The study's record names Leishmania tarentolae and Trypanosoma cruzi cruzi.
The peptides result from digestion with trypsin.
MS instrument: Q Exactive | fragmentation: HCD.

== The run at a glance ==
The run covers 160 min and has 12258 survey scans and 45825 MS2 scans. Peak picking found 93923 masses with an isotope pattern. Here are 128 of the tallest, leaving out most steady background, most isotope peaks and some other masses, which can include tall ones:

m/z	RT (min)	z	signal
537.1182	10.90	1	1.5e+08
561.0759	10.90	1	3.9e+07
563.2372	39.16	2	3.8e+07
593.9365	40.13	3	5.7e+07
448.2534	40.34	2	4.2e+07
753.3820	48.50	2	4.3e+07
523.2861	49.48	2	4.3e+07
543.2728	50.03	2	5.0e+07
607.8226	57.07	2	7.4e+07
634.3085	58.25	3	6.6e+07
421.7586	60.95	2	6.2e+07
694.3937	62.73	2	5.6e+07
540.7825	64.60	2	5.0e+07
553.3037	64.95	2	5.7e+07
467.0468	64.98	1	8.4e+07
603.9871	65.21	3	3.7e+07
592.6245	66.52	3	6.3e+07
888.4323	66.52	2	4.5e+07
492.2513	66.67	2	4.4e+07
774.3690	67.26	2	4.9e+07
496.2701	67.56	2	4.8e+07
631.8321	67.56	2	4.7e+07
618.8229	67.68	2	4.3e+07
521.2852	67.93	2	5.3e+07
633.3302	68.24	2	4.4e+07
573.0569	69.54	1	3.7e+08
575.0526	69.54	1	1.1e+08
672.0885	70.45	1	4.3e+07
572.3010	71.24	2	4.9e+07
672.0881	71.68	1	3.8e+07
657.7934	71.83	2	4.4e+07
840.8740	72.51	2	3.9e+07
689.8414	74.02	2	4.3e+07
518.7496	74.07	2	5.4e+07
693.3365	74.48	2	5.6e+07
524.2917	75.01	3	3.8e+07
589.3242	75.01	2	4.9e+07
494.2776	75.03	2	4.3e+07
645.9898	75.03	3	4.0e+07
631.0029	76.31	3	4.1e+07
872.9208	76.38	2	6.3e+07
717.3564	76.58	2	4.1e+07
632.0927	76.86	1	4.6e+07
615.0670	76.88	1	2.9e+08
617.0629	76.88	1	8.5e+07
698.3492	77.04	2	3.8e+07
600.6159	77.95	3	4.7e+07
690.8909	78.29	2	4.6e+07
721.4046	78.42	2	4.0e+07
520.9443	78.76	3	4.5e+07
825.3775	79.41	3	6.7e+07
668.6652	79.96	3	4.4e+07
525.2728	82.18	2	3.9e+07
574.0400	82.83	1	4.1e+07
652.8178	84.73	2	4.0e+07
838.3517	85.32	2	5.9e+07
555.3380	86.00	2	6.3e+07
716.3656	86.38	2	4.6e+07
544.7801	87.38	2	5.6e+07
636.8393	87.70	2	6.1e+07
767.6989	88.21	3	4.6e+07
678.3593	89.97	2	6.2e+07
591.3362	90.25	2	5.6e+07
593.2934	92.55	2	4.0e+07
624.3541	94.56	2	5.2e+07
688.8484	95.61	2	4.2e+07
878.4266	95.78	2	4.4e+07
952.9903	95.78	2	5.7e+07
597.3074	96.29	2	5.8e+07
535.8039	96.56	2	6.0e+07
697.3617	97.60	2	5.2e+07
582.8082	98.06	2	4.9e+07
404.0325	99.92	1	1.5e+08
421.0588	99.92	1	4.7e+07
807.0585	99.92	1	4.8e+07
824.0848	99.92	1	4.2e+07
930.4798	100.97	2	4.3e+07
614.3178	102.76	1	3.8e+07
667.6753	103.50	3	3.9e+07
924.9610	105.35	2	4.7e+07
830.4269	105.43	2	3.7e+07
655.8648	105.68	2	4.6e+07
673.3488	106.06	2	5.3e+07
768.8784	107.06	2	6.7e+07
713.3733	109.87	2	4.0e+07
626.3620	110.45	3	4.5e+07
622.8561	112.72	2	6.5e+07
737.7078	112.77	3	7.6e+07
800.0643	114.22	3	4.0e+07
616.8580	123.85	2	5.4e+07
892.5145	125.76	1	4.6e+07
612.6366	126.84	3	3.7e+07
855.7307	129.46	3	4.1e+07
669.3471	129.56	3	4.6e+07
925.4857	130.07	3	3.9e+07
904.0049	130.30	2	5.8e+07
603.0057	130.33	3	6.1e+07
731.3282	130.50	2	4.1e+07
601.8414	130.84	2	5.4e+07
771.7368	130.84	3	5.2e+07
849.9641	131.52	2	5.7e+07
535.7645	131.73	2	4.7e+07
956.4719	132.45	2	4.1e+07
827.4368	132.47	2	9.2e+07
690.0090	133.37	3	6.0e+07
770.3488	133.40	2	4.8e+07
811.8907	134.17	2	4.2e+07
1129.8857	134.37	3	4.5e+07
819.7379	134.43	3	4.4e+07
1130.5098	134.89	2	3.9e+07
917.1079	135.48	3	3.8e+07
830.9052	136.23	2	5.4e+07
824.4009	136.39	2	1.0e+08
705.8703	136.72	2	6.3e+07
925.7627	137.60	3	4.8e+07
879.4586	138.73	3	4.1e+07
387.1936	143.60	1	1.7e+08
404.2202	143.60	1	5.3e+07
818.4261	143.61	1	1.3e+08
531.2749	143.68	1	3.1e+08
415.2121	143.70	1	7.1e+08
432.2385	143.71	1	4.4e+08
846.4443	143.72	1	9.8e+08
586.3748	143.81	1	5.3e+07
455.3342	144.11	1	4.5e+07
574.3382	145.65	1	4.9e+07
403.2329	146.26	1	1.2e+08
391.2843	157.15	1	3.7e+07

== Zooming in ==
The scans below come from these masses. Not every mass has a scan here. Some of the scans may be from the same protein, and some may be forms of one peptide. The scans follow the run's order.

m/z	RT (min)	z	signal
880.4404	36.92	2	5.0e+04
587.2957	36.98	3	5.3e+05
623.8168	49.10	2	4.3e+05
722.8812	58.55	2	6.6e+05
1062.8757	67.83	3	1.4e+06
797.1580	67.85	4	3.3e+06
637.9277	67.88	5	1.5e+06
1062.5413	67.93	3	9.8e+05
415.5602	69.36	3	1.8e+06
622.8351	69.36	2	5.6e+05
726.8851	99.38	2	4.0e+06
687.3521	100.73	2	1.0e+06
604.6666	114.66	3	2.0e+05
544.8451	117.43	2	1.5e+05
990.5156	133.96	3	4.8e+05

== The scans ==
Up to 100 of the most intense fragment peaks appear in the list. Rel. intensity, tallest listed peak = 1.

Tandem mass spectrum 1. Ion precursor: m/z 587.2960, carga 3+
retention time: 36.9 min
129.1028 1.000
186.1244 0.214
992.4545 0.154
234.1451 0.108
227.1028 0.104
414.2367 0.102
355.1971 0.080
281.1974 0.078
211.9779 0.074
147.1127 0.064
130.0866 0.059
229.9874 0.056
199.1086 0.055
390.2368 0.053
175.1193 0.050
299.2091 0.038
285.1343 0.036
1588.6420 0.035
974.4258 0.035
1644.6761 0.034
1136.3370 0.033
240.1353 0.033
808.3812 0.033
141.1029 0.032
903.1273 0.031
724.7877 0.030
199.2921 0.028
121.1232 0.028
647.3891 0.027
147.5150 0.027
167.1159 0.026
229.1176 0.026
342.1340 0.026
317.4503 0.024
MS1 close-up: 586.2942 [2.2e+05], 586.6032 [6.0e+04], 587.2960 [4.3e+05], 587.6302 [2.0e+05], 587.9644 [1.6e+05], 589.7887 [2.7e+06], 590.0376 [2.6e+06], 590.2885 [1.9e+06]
Peaks accounted for:
147.1127,y1 +K
234.1451,y2 +S
390.2368,y4 +GV
808.3812,y8
992.4545,y10 +PS
186.1244,b2 +GK
299.2091,b3 +L
414.2367,b4 +D
129.1028,y1-H2O
130.0866,y1-NH3
281.1974,b3-H2O
141.1029,b3-H2O 2+
199.1086,b4-NH3 2+
342.1340,int DPE
355.1971,int PEK
Proposed peptide: GKLDPEKPSDTSDGVSK
Posterior probability: 0.99
From: Uncharacterized protein (LtaPh_2808600, A0A640KKI8)

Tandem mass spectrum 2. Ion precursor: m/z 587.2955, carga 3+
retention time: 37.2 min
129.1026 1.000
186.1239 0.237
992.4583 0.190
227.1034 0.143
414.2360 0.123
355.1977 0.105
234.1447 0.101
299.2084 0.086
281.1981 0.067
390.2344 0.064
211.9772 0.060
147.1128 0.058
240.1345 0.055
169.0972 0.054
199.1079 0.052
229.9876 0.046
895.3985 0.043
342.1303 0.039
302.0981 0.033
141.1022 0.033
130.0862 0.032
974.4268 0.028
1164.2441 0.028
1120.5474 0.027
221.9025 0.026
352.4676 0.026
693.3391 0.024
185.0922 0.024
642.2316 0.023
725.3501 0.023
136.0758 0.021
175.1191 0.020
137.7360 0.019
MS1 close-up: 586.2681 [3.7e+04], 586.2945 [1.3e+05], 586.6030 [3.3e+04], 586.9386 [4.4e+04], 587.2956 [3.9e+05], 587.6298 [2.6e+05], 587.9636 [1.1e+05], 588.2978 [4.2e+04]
The same precursor as scan 1 and at about the same time. The peaks in common include that scan's b2, b3, b4, y1, y2, y4 and y10.
Peaks accounted for:
147.1128,y1 +K
234.1447,y2 +S
390.2344,y4 +GV
693.3391,y7 +TSD
895.3985,y9 +SD
992.4583,y10 +P
1120.5474,y11 +K
186.1239,b2 +GK
299.2084,b3 +L
414.2360,b4 +D
129.1026,y1-H2O
130.0862,y1-NH3
169.0972,b2-NH3
281.1981,b3-H2O
141.1022,b3-H2O 2+
199.1079,b4-NH3 2+
185.0922,int PS
227.1034,int PE
342.1303,int DPE
355.1977,int PEK
Proposed peptide: GKLDPEKPSDTSDGVSK
Posterior probability: 0.99
From: Uncharacterized protein (LtaPh_2808600, A0A640KKI8)

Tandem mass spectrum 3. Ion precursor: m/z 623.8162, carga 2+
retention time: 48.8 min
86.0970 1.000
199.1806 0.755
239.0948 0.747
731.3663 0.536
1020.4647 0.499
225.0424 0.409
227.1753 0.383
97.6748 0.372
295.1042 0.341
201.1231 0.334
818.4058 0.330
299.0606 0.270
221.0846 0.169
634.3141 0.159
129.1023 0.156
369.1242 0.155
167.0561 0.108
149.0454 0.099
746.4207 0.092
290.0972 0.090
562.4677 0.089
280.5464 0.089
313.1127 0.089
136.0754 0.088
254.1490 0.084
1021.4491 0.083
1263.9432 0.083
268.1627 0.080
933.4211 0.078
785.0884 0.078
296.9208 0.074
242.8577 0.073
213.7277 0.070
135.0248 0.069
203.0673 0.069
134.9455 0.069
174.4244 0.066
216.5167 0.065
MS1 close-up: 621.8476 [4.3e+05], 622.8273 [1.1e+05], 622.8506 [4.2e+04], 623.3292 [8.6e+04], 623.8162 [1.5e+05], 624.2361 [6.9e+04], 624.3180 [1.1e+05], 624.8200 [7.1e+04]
Peaks accounted for:
634.3141,y6
731.3663,y7 +P
818.4058,y8 +S
933.4211,y9 +D
1020.4647,y10 +S
227.1753,b2 +LL
199.1806,a2
201.1231,int LS
203.0673,int SD
290.0972,int SDS
86.0970,Imm-L/I
Proposed peptide: LLSDSPPSSTSR
Posterior probability: 0.90
From: Uncharacterized protein (LtaPh_2416000, A0A640KHH7)

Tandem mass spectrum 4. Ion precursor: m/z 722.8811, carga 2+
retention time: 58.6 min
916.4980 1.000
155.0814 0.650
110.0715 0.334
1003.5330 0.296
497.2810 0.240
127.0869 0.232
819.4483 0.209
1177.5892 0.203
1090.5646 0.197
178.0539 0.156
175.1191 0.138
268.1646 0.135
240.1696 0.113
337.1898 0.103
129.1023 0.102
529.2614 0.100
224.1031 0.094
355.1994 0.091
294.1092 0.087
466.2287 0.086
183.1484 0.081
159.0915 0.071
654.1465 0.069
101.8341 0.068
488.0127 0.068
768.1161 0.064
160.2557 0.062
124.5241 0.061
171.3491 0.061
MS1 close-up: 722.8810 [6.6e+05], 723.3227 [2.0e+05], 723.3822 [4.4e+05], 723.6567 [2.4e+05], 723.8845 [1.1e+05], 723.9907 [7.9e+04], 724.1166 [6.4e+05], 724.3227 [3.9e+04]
Peaks accounted for:
175.1191,y1 +R
497.2810,y4 +PPQ
819.4483,y7 +PPQ
916.4980,y8 +P
1003.5330,y9 +S
1090.5646,y10 +S
1177.5892,y11 +S
155.0814,b2 +GP
268.1646,b3 +L
355.1994,b4 +S
529.2614,b6 +SS
337.1898,b4-H2O
127.0869,a2
240.1696,a3
Proposed peptide: GPLSSSPPPQPPQR
Posterior probability: 0.99
From: Uncharacterized protein (LtaPh_2808600, A0A640KKI8)

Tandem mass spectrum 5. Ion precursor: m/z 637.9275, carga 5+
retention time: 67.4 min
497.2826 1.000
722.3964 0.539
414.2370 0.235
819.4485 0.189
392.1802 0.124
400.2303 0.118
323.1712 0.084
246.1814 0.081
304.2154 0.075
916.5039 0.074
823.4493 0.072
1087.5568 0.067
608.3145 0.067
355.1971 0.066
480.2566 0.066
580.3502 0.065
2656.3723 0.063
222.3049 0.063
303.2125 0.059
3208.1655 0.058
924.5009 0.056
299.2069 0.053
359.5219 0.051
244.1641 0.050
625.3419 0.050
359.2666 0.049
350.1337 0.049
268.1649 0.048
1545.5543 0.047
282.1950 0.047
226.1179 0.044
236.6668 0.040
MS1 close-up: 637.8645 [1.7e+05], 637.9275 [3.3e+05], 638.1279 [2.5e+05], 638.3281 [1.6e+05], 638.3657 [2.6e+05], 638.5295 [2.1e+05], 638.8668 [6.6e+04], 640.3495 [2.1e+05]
Compared with scan 4, this peptide measures about 1740.85 Da heavier. The peaks in common include scan 4's y4, y7 and y8.
Peaks accounted for:
400.2303,y3 +PQR
497.2826,y4 +P
625.3419,y5 +Q
722.3964,y6 +P
819.4485,y7 +P
916.5039,y8 +P
299.2069,b3 +GKL
414.2370,b4 +D
480.2566,y4-NH3
608.3145,y5-NH3
226.1179,int PQ
268.1649,int GPL
323.1712,int PPQ
355.1971,int PEK
Proposed peptide: GKLDPEKPSDTSDGVSKGPLSSSPPPQPPQR
Posterior probability: 0.90
From: Uncharacterized protein (LtaPh_2808600, A0A640KKI8)

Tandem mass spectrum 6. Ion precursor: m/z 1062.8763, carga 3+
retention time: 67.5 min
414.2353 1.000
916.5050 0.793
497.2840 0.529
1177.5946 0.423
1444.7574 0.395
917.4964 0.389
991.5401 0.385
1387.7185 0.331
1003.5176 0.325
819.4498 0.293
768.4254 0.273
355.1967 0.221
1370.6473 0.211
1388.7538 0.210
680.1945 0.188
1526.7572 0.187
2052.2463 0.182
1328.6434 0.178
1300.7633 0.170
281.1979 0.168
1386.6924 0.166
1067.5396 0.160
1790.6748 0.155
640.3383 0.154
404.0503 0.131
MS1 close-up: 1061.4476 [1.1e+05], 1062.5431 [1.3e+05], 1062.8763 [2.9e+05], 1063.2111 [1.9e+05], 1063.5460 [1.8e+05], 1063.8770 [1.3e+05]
Peaks accounted for:
497.2840,y4
819.4498,y7 +PPQ
916.5050,y8 +P
1177.5946,y11 +SSS
1387.7185,y13 +PL
1444.7574,y14 +G
1386.6924,y27 2+
414.2353,b4
640.3383,b6 +PE
768.4254,b7 +K
1067.5396,b10 +PSD
1370.6473,b13 +TSD
1526.7572,b15 +GV
281.1979,b3-H2O
355.1967,int PEK
Proposed peptide: GKLDPEKPSDTSDGVSKGPLSSSPPPQPPQR picked at isotope +1
Posterior probability: 0.90
From: Uncharacterized protein (LtaPh_2808600, A0A640KKI8)

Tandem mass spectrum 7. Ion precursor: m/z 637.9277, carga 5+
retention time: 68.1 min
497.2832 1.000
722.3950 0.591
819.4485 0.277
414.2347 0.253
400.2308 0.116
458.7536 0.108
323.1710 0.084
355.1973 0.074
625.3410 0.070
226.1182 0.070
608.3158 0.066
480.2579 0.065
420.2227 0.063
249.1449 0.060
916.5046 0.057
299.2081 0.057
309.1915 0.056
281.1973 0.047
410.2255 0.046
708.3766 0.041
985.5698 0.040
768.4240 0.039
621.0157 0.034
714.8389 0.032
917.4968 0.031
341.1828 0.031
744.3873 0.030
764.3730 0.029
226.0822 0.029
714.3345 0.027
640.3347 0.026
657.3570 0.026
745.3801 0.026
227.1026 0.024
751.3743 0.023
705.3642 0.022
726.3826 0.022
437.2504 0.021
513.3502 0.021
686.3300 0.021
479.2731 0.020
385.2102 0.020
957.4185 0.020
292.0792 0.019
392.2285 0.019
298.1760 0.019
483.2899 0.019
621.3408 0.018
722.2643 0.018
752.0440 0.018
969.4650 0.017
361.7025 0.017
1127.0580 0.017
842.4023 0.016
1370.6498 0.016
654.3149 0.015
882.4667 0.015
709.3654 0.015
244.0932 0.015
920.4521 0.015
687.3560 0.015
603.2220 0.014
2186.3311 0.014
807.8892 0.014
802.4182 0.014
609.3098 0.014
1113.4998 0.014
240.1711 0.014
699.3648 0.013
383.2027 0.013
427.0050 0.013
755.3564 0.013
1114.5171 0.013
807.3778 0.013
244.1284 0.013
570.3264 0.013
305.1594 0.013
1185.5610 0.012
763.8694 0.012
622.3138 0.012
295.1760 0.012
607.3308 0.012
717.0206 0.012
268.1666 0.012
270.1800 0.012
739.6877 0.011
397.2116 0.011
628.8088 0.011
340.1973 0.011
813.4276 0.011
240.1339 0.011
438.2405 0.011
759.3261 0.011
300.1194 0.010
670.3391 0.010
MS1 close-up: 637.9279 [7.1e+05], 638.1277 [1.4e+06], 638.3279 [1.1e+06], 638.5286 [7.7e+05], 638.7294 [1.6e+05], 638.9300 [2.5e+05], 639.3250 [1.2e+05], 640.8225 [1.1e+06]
Same precursor as scan 5. Recurring here: that scan's b3, b4, y3, y4, y5, y6, y7 and y8.
Peaks accounted for:
400.2308,y3 +PQR
497.2832,y4 +P
249.1449,y4 2+
625.3410,y5 +Q
722.3950,y6 +P
361.7025,y6 2+
819.4485,y7 +P
410.2255,y7 2+
916.5046,y8 +P
458.7536,y8 2+
745.3801,y22 3+
299.2081,b3 +GKL
414.2347,b4 +D
640.3347,b6 +PE
768.4240,b7 +K
1370.6498,b13
714.3345,b14 2+ +G
763.8694,b15 2+ +V
807.3778,b16 2+ +S
670.3391,b20 3+
383.2027,y3-NH3
479.2731,y4-H2O
480.2579,y4-NH3
608.3158,y5-NH3
705.3642,y6-NH3
802.4182,y7-NH3
281.1973,b3-H2O
397.2116,b4-NH3
622.3138,b6-H2O
755.3564,b15-NH3 2+
1127.0580,b23-NH3 2+
226.1182,int PQ
227.1026,int PE
244.1284,int GVS
268.1666,int GPL
298.1760,int PLS
300.1194,int PSD
323.1710,int PPQ
355.1973,int PEK
385.2102,int PLSS
420.2227,int PPPQ
603.2220,int PSDTSD
714.8389,b14 2+ iso1
Proposed peptide: GKLDPEKPSDTSDGVSKGPLSSSPPPQPPQR
Posterior probability: 0.99
From: Uncharacterized protein (LtaPh_2808600, A0A640KKI8)

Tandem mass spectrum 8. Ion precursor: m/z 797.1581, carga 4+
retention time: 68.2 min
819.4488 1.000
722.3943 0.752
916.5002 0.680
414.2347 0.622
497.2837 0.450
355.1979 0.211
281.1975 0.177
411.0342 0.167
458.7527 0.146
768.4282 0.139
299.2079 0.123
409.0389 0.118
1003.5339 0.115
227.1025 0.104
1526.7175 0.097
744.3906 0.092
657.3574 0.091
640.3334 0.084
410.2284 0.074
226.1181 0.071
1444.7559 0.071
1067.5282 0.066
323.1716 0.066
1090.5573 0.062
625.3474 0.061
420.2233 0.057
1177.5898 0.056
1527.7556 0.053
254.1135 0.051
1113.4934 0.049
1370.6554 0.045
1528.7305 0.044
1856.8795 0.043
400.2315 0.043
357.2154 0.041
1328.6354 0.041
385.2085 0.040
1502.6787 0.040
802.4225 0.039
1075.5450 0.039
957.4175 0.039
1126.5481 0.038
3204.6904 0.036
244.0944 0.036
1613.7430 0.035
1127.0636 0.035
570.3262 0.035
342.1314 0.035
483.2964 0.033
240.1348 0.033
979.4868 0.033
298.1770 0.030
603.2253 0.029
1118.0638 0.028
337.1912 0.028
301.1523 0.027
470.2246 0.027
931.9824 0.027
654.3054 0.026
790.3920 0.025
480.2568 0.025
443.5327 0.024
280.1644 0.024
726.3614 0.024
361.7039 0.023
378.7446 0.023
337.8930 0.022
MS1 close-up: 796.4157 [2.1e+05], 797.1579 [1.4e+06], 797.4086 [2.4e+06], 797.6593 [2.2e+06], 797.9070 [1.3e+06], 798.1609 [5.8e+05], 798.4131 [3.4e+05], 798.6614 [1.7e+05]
Same neutral mass as scan 7, at another charge and at about the same time. Recurring here: scan 7's y4, y5, y6, y6 2+, y7, y7 2+, y8 and y8 2+.
Peaks accounted for:
400.2315,y3 +PQR
497.2837,y4 +P
625.3474,y5 +Q
722.3943,y6 +P
361.7039,y6 2+
819.4488,y7 +P
410.2284,y7 2+
916.5002,y8 +P
458.7527,y8 2+
1003.5339,y9 +S
1090.5573,y10 +S
1177.5898,y11 +S
1444.7559,y14 +GPL
299.2079,b3 +GKL
414.2347,b4 +D
640.3334,b6 +PE
768.4282,b7 +K
1067.5282,b10 +PSD
1370.6554,b13 +TSD
1526.7175,b15 +GV
1613.7430,b16 +S
480.2568,y4-NH3
802.4225,y7-NH3
281.1975,b3-H2O
1126.5481,b23-H2O 2+
1127.0636,b23-NH3 2+
226.1181,int PQ
227.1025,int PE
280.1644,int PLS-H2O
298.1770,int PLS
323.1716,int PPQ
342.1314,int DPE
355.1979,int PEK
357.2154,int KLD
385.2085,int PLSS
420.2233,int PPPQ
470.2246,int DPEK
603.2253,int PSDTSD
654.3054,int PEKPSD
Proposed peptide: GKLDPEKPSDTSDGVSKGPLSSSPPPQPPQR
Posterior probability: 0.99
From: Uncharacterized protein (LtaPh_2808600, A0A640KKI8)

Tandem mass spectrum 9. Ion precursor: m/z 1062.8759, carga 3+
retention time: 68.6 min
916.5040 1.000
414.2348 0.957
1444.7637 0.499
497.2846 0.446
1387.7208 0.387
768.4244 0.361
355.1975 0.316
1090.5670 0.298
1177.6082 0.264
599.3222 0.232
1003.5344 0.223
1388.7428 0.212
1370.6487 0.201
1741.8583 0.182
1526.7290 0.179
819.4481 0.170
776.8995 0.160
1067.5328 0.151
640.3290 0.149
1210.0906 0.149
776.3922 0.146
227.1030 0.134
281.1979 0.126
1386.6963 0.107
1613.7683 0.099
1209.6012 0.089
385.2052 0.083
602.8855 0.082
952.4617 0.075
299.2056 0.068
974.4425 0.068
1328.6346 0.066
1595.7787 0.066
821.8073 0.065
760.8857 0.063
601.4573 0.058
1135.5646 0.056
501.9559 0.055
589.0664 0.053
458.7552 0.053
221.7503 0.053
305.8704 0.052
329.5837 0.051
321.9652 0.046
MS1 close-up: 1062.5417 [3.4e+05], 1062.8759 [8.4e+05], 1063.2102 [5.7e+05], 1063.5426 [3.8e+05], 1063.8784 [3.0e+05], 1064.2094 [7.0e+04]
Peaks accounted for:
497.2846,y4
819.4481,y7 +PPQ
916.5040,y8 +P
458.7552,y8 2+
1003.5344,y9 +S
1090.5670,y10 +S
1177.6082,y11 +S
1387.7208,y13 +PL
1444.7637,y14 +G
1209.6012,y24 2+
1386.6963,y27 2+ +PEK
299.2056,b3 +GKL
414.2348,b4 +D
640.3290,b6 +PE
768.4244,b7 +K
1067.5328,b10 +PSD
1370.6487,b13 +TSD
1526.7290,b15 +GV
1613.7683,b16 +S
1741.8583,b17 +K
1135.5646,b23 2+
281.1979,b3-H2O
227.1030,int PE
355.1975,int PEK
Proposed peptide: GKLDPEKPSDTSDGVSKGPLSSSPPPQPPQR picked at isotope +1
Posterior probability: 0.99
From: Uncharacterized protein (LtaPh_2808600, A0A640KKI8)

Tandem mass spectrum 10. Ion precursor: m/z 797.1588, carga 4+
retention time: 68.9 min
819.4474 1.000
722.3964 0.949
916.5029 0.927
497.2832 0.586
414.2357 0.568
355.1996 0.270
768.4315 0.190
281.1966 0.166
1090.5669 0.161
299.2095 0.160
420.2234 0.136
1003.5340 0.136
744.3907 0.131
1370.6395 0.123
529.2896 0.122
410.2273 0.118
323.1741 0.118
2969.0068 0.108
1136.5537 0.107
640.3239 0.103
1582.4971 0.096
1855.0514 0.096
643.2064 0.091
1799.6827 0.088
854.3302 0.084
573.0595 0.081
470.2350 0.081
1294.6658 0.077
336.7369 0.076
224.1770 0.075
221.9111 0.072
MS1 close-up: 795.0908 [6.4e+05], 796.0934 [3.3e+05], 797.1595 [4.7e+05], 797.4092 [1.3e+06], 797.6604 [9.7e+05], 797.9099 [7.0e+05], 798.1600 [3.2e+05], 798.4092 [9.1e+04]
The same precursor as scan 8. Recurring here: scan 8's b13, y4, y6, y7, y7 2+, y8, y9 and y10.
Peaks accounted for:
497.2832,y4
722.3964,y6 +PQ
819.4474,y7 +P
410.2273,y7 2+
916.5029,y8 +P
1003.5340,y9 +S
1090.5669,y10 +S
299.2095,b3 +GKL
414.2357,b4 +D
640.3239,b6 +PE
768.4315,b7 +K
1370.6395,b13
281.1966,b3-H2O
323.1741,int PPQ
355.1996,int PEK
420.2234,int PPPQ
Proposed peptide: GKLDPEKPSDTSDGVSKGPLSSSPPPQPPQR
Posterior probability: 0.90
From: Uncharacterized protein (LtaPh_2808600, A0A640KKI8)

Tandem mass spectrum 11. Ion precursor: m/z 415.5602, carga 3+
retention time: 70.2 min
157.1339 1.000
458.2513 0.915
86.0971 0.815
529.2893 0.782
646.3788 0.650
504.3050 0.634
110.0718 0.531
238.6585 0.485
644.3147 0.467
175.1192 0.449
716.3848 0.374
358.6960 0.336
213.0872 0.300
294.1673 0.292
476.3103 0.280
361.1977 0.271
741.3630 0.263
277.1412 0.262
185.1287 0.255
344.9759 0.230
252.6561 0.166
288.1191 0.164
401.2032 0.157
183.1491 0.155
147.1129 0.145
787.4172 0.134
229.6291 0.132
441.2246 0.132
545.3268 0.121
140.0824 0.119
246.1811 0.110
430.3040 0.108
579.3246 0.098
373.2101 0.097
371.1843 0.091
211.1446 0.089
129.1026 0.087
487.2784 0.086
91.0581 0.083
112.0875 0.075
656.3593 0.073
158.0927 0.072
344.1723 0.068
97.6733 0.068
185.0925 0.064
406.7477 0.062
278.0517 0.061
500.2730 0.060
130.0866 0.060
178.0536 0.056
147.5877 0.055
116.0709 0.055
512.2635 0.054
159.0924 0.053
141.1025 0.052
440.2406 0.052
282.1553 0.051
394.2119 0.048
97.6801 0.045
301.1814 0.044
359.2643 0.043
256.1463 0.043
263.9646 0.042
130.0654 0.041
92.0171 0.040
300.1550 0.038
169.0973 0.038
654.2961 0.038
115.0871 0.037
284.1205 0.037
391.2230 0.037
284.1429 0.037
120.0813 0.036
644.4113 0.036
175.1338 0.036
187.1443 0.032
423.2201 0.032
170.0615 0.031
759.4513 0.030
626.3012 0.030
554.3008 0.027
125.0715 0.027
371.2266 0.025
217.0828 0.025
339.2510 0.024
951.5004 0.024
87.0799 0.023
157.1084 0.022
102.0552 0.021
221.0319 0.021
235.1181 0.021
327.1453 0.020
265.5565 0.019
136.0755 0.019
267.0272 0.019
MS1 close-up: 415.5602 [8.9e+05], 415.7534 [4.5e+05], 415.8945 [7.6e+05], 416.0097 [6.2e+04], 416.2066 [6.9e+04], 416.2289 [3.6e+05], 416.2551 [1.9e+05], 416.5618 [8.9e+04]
Peaks accounted for:
175.1192,y1 +R
361.1977,y2 +W
458.2513,y3 +P
229.6291,y3 2+
529.2893,y4 +A
644.3147,y5 +D
741.3630,y6 +P
371.1843,y6 2+
951.5004,y8 +PL
554.3008,y9 2+ +R
294.1673,b2 +HR
147.5877,b2 2+
391.2230,b3 +P
504.3050,b4 +L
252.6561,b4 2+
301.1814,b5 2+ +P
716.3848,b6 +D
358.6960,b6 2+
787.4172,b7 +A
394.2119,b7 2+
157.1084,y1-H2O
158.0927,y1-NH3
344.1723,y2-NH3
440.2406,y3-H2O
441.2246,y3-NH3
512.2635,y4-NH3
626.3012,y5-H2O
277.1412,b2-NH3
373.2101,b3-H2O
487.2784,b4-NH3
476.3103,a4
141.1025,int AP-CO
169.0973,int AP
183.1491,int PL-CO
185.0925,int PD-CO
211.1446,int PL
213.0872,int PD
86.0971,Imm-L/I
110.0718,Imm-H
112.0875,Imm-R-NH3
159.0924,Imm-W
Proposed peptide: HRPLPDAPWR
Posterior probability: 0.99
From: Uncharacterized protein (LtaPh_2808600, A0A640KKI8)

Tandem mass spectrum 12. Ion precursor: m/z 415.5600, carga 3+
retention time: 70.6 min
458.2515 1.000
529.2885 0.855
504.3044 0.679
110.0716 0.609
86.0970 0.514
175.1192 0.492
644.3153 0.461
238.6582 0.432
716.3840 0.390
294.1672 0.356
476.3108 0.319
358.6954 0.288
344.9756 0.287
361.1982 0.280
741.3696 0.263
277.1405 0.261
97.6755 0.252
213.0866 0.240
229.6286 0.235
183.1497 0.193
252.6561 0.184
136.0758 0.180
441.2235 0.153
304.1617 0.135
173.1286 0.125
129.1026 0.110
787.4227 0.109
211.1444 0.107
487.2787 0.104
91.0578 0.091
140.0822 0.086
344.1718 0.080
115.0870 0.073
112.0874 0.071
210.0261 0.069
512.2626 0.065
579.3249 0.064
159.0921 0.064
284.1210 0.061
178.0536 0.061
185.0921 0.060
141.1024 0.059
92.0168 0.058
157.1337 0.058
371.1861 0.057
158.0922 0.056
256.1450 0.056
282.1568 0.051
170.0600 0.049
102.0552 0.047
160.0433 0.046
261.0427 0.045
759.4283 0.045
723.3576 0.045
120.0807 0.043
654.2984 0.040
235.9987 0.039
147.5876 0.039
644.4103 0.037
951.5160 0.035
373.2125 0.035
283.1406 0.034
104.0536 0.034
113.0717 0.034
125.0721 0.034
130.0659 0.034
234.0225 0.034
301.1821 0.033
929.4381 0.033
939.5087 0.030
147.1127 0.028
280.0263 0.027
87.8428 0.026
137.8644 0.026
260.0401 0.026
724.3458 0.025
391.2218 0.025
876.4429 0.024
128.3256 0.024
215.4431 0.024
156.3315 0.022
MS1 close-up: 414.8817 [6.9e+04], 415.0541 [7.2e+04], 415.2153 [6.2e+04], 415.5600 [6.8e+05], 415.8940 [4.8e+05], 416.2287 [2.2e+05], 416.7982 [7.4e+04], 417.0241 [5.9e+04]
Same precursor as scan 11 and at about the same time. Recurring here: that scan's y1, y2, y3, y3 2+, y4, y5, y6 and y6 2+.
Peaks accounted for:
175.1192,y1 +R
361.1982,y2 +W
458.2515,y3 +P
229.6286,y3 2+
529.2885,y4 +A
644.3153,y5 +D
741.3696,y6 +P
371.1861,y6 2+
294.1672,b2 +HR
147.5876,b2 2+
391.2218,b3 +P
504.3044,b4 +L
252.6561,b4 2+
301.1821,b5 2+ +P
716.3840,b6 +D
358.6954,b6 2+
787.4227,b7 +A
158.0922,y1-NH3
344.1718,y2-NH3
441.2235,y3-NH3
512.2626,y4-NH3
723.3576,y6-H2O
724.3458,y6-NH3
277.1405,b2-NH3
373.2125,b3-H2O
487.2787,b4-NH3
476.3108,a4
759.4283,a7
183.1497,int PL-CO
185.0921,int PD-CO
211.1444,int PL
213.0866,int PD
86.0970,Imm-L/I
110.0716,Imm-H
112.0874,Imm-R-NH3
159.0921,Imm-W
Proposed peptide: HRPLPDAPWR
Posterior probability: 0.99
From: Uncharacterized protein (LtaPh_2808600, A0A640KKI8)

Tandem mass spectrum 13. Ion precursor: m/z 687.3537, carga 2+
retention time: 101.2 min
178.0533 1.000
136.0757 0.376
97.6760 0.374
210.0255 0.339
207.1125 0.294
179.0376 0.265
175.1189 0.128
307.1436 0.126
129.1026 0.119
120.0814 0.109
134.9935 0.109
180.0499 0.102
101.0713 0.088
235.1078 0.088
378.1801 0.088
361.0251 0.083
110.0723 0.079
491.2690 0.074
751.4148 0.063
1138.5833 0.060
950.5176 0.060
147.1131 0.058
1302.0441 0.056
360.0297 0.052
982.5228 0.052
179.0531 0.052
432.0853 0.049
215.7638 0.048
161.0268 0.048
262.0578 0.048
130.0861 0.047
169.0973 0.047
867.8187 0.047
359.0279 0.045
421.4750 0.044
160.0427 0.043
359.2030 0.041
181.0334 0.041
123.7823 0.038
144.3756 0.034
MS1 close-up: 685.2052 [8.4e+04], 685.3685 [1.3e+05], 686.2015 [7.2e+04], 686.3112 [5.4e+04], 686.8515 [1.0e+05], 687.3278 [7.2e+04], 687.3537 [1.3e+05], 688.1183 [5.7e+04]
Peaks accounted for: -
Proposed peptide: no confident match

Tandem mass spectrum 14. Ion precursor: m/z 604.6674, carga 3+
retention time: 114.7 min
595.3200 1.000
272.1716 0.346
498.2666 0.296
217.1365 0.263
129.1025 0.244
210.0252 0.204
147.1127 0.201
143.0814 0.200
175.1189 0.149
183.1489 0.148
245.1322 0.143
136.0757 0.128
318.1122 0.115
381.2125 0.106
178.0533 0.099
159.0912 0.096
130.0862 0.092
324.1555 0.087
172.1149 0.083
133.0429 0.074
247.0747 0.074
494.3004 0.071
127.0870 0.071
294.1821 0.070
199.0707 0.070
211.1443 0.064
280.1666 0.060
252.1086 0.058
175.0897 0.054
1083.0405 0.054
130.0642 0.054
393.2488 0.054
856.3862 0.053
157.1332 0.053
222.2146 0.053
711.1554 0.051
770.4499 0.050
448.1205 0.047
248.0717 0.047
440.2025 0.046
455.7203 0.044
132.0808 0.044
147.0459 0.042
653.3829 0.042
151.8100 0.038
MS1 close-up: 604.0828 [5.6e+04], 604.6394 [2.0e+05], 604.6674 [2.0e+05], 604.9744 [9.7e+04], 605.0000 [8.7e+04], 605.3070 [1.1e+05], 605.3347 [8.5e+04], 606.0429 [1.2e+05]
Peaks accounted for:
147.1127,y1 +K
294.1821,y2 +F
381.2125,y3 +S
494.3004,y4 +I
143.0814,b2 +AA
595.3200,b11 2+
129.1025,y1-H2O
130.0862,y1-NH3
498.2666,y8-H2O 2+
318.1122,int AMD
Proposed peptide: AAMDALLLRPHEISFK
Posterior probability: 0.90
From: Uncharacterized protein (LtaPh_2416000, A0A640KHH7)

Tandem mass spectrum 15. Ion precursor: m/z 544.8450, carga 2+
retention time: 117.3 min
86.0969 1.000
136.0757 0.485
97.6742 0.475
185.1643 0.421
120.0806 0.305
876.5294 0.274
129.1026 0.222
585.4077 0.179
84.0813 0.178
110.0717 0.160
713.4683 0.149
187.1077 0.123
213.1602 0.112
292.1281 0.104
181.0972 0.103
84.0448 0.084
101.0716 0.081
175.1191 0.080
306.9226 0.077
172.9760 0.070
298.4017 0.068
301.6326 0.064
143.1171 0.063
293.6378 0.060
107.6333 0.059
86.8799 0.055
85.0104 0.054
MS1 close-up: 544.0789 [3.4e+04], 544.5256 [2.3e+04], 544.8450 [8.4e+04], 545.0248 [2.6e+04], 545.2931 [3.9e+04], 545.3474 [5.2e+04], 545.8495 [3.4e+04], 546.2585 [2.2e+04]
Peaks accounted for:
175.1191,y1 +R
585.4077,y5
713.4683,y6 +Q
876.5294,y7 +Y
213.1602,b2 +LV
185.1643,a2
292.1281,int YQ
84.0448,Imm-Q-NH3
86.0969,Imm-L/I
101.0716,Imm-Q
136.0757,Imm-Y
Proposed peptide: LVYQALLLR
Posterior probability: 0.99
From: Uncharacterized protein (LtaPh_2416000, A0A640KHH7)

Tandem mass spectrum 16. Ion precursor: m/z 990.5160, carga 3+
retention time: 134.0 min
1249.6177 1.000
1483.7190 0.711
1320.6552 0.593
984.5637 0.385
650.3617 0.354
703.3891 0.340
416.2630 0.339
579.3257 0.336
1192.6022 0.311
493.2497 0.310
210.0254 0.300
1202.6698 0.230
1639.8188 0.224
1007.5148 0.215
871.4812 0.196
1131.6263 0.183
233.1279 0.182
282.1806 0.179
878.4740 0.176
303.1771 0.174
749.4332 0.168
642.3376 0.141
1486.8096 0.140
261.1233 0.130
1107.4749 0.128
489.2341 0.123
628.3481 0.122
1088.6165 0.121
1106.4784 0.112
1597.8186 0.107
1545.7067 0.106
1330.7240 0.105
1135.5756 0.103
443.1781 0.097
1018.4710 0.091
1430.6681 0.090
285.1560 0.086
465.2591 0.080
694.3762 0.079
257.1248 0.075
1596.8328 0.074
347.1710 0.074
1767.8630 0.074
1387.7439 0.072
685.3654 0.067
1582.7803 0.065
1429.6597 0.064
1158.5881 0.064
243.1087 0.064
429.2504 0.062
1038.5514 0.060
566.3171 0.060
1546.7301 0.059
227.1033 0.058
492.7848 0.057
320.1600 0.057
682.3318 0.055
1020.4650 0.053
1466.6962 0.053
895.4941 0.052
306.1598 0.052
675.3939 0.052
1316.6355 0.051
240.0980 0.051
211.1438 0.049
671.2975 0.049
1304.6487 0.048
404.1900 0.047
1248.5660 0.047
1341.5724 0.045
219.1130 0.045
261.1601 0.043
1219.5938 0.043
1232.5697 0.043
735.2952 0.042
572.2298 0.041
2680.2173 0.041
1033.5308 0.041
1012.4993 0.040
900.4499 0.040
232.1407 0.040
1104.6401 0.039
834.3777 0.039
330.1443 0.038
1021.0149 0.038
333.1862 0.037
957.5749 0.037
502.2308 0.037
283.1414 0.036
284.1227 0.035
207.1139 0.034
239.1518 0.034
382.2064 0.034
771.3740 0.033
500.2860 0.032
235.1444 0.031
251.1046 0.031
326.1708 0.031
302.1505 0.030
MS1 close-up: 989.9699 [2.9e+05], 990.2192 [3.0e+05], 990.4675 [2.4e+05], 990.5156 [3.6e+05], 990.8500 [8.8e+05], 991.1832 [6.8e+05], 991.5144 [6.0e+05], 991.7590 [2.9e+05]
Peaks accounted for:
303.1771,y2 +QR
416.2630,y3 +L
579.3257,y4 +Y
650.3617,y5 +A
749.4332,y6 +V
878.4740,y7 +E
1007.5148,y8 +E
1135.5756,y9 +Q
1192.6022,y10 +G
1249.6177,y11 +G
1320.6552,y12 +A
1483.7190,y13 +Y
1582.7803,y14 +V
1639.8188,y15 +G
1767.8630,y16 +Q
285.1560,b3 +VAN
493.2497,b5 +HA
703.3891,b7 +PL
871.4812,b9 +PA
984.5637,b10 +L
492.7848,b10 2+
1131.6263,b11 +F
566.3171,b11 2+
1202.6698,b12 +A
1330.7240,b13 +Q
1387.7439,b14 +G
694.3762,b14 2+
1486.8096,b15 +V
1466.6962,y13-NH3
465.2591,a5
675.3939,a7
211.1438,int PL
219.1130,int FA
243.1087,int GGQ
257.1248,int AQG
261.1601,int LF
282.1806,int APL
320.1600,int GVY
347.1710,int FAQ
404.1900,int FAQG
429.2504,int PALF
500.2860,int PALFA
628.3481,int PALFAQ
Proposed peptide: VANHAPLPALFAQGVYAGGQEEVAYLQR
Posterior probability: 0.99
From: Uncharacterized protein (LtaPh_2416000, A0A640KHH7)

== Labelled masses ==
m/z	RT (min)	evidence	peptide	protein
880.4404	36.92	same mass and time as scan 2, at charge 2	GKLDPEKPSDTSDGVSK	Uncharacterized protein (A0A640KKI8)
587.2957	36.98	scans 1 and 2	GKLDPEKPSDTSDGVSK	Uncharacterized protein (A0A640KKI8)
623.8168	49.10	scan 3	LLSDSPPSSTSR	Uncharacterized protein (A0A640KHH7)
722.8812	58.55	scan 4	GPLSSSPPPQPPQR	Uncharacterized protein (A0A640KKI8)
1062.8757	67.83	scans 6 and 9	GKLDPEKPSDTSDGVSKGPLSSSPPPQPPQR picked at isotope +1	Uncharacterized protein (A0A640KKI8)
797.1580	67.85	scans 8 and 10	GKLDPEKPSDTSDGVSKGPLSSSPPPQPPQR	Uncharacterized protein (A0A640KKI8)
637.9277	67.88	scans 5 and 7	GKLDPEKPSDTSDGVSKGPLSSSPPPQPPQR	Uncharacterized protein (A0A640KKI8)
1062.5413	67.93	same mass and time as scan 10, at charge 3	GKLDPEKPSDTSDGVSKGPLSSSPPPQPPQR	Uncharacterized protein (A0A640KKI8)
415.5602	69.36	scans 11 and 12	HRPLPDAPWR	Uncharacterized protein (A0A640KKI8)
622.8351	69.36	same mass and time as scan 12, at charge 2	HRPLPDAPWR	Uncharacterized protein (A0A640KKI8)
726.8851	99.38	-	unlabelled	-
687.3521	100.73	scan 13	unlabelled	-
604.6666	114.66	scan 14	AAMDALLLRPHEISFK	Uncharacterized protein (A0A640KHH7)
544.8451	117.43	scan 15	LVYQALLLR	Uncharacterized protein (A0A640KHH7)
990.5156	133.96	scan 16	VANHAPLPALFAQGVYAGGQEEVAYLQR	Uncharacterized protein (A0A640KHH7)

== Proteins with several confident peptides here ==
- Scans 1, 2, 4, 5, 6, 7, 8, 9, 10, 11 and 12: 4 peptides of Uncharacterized protein (LtaPh_2808600, A0A640KKI8). These scans cover residues 37-67 and 93-102 of its 496 residues.
- Scans 3, 14, 15 and 16: 4 peptides of Uncharacterized protein (LtaPh_2416000, A0A640KHH7). These scans cover residues 309-320, 865-873, 894-921 and 924-939 of its 967 residues.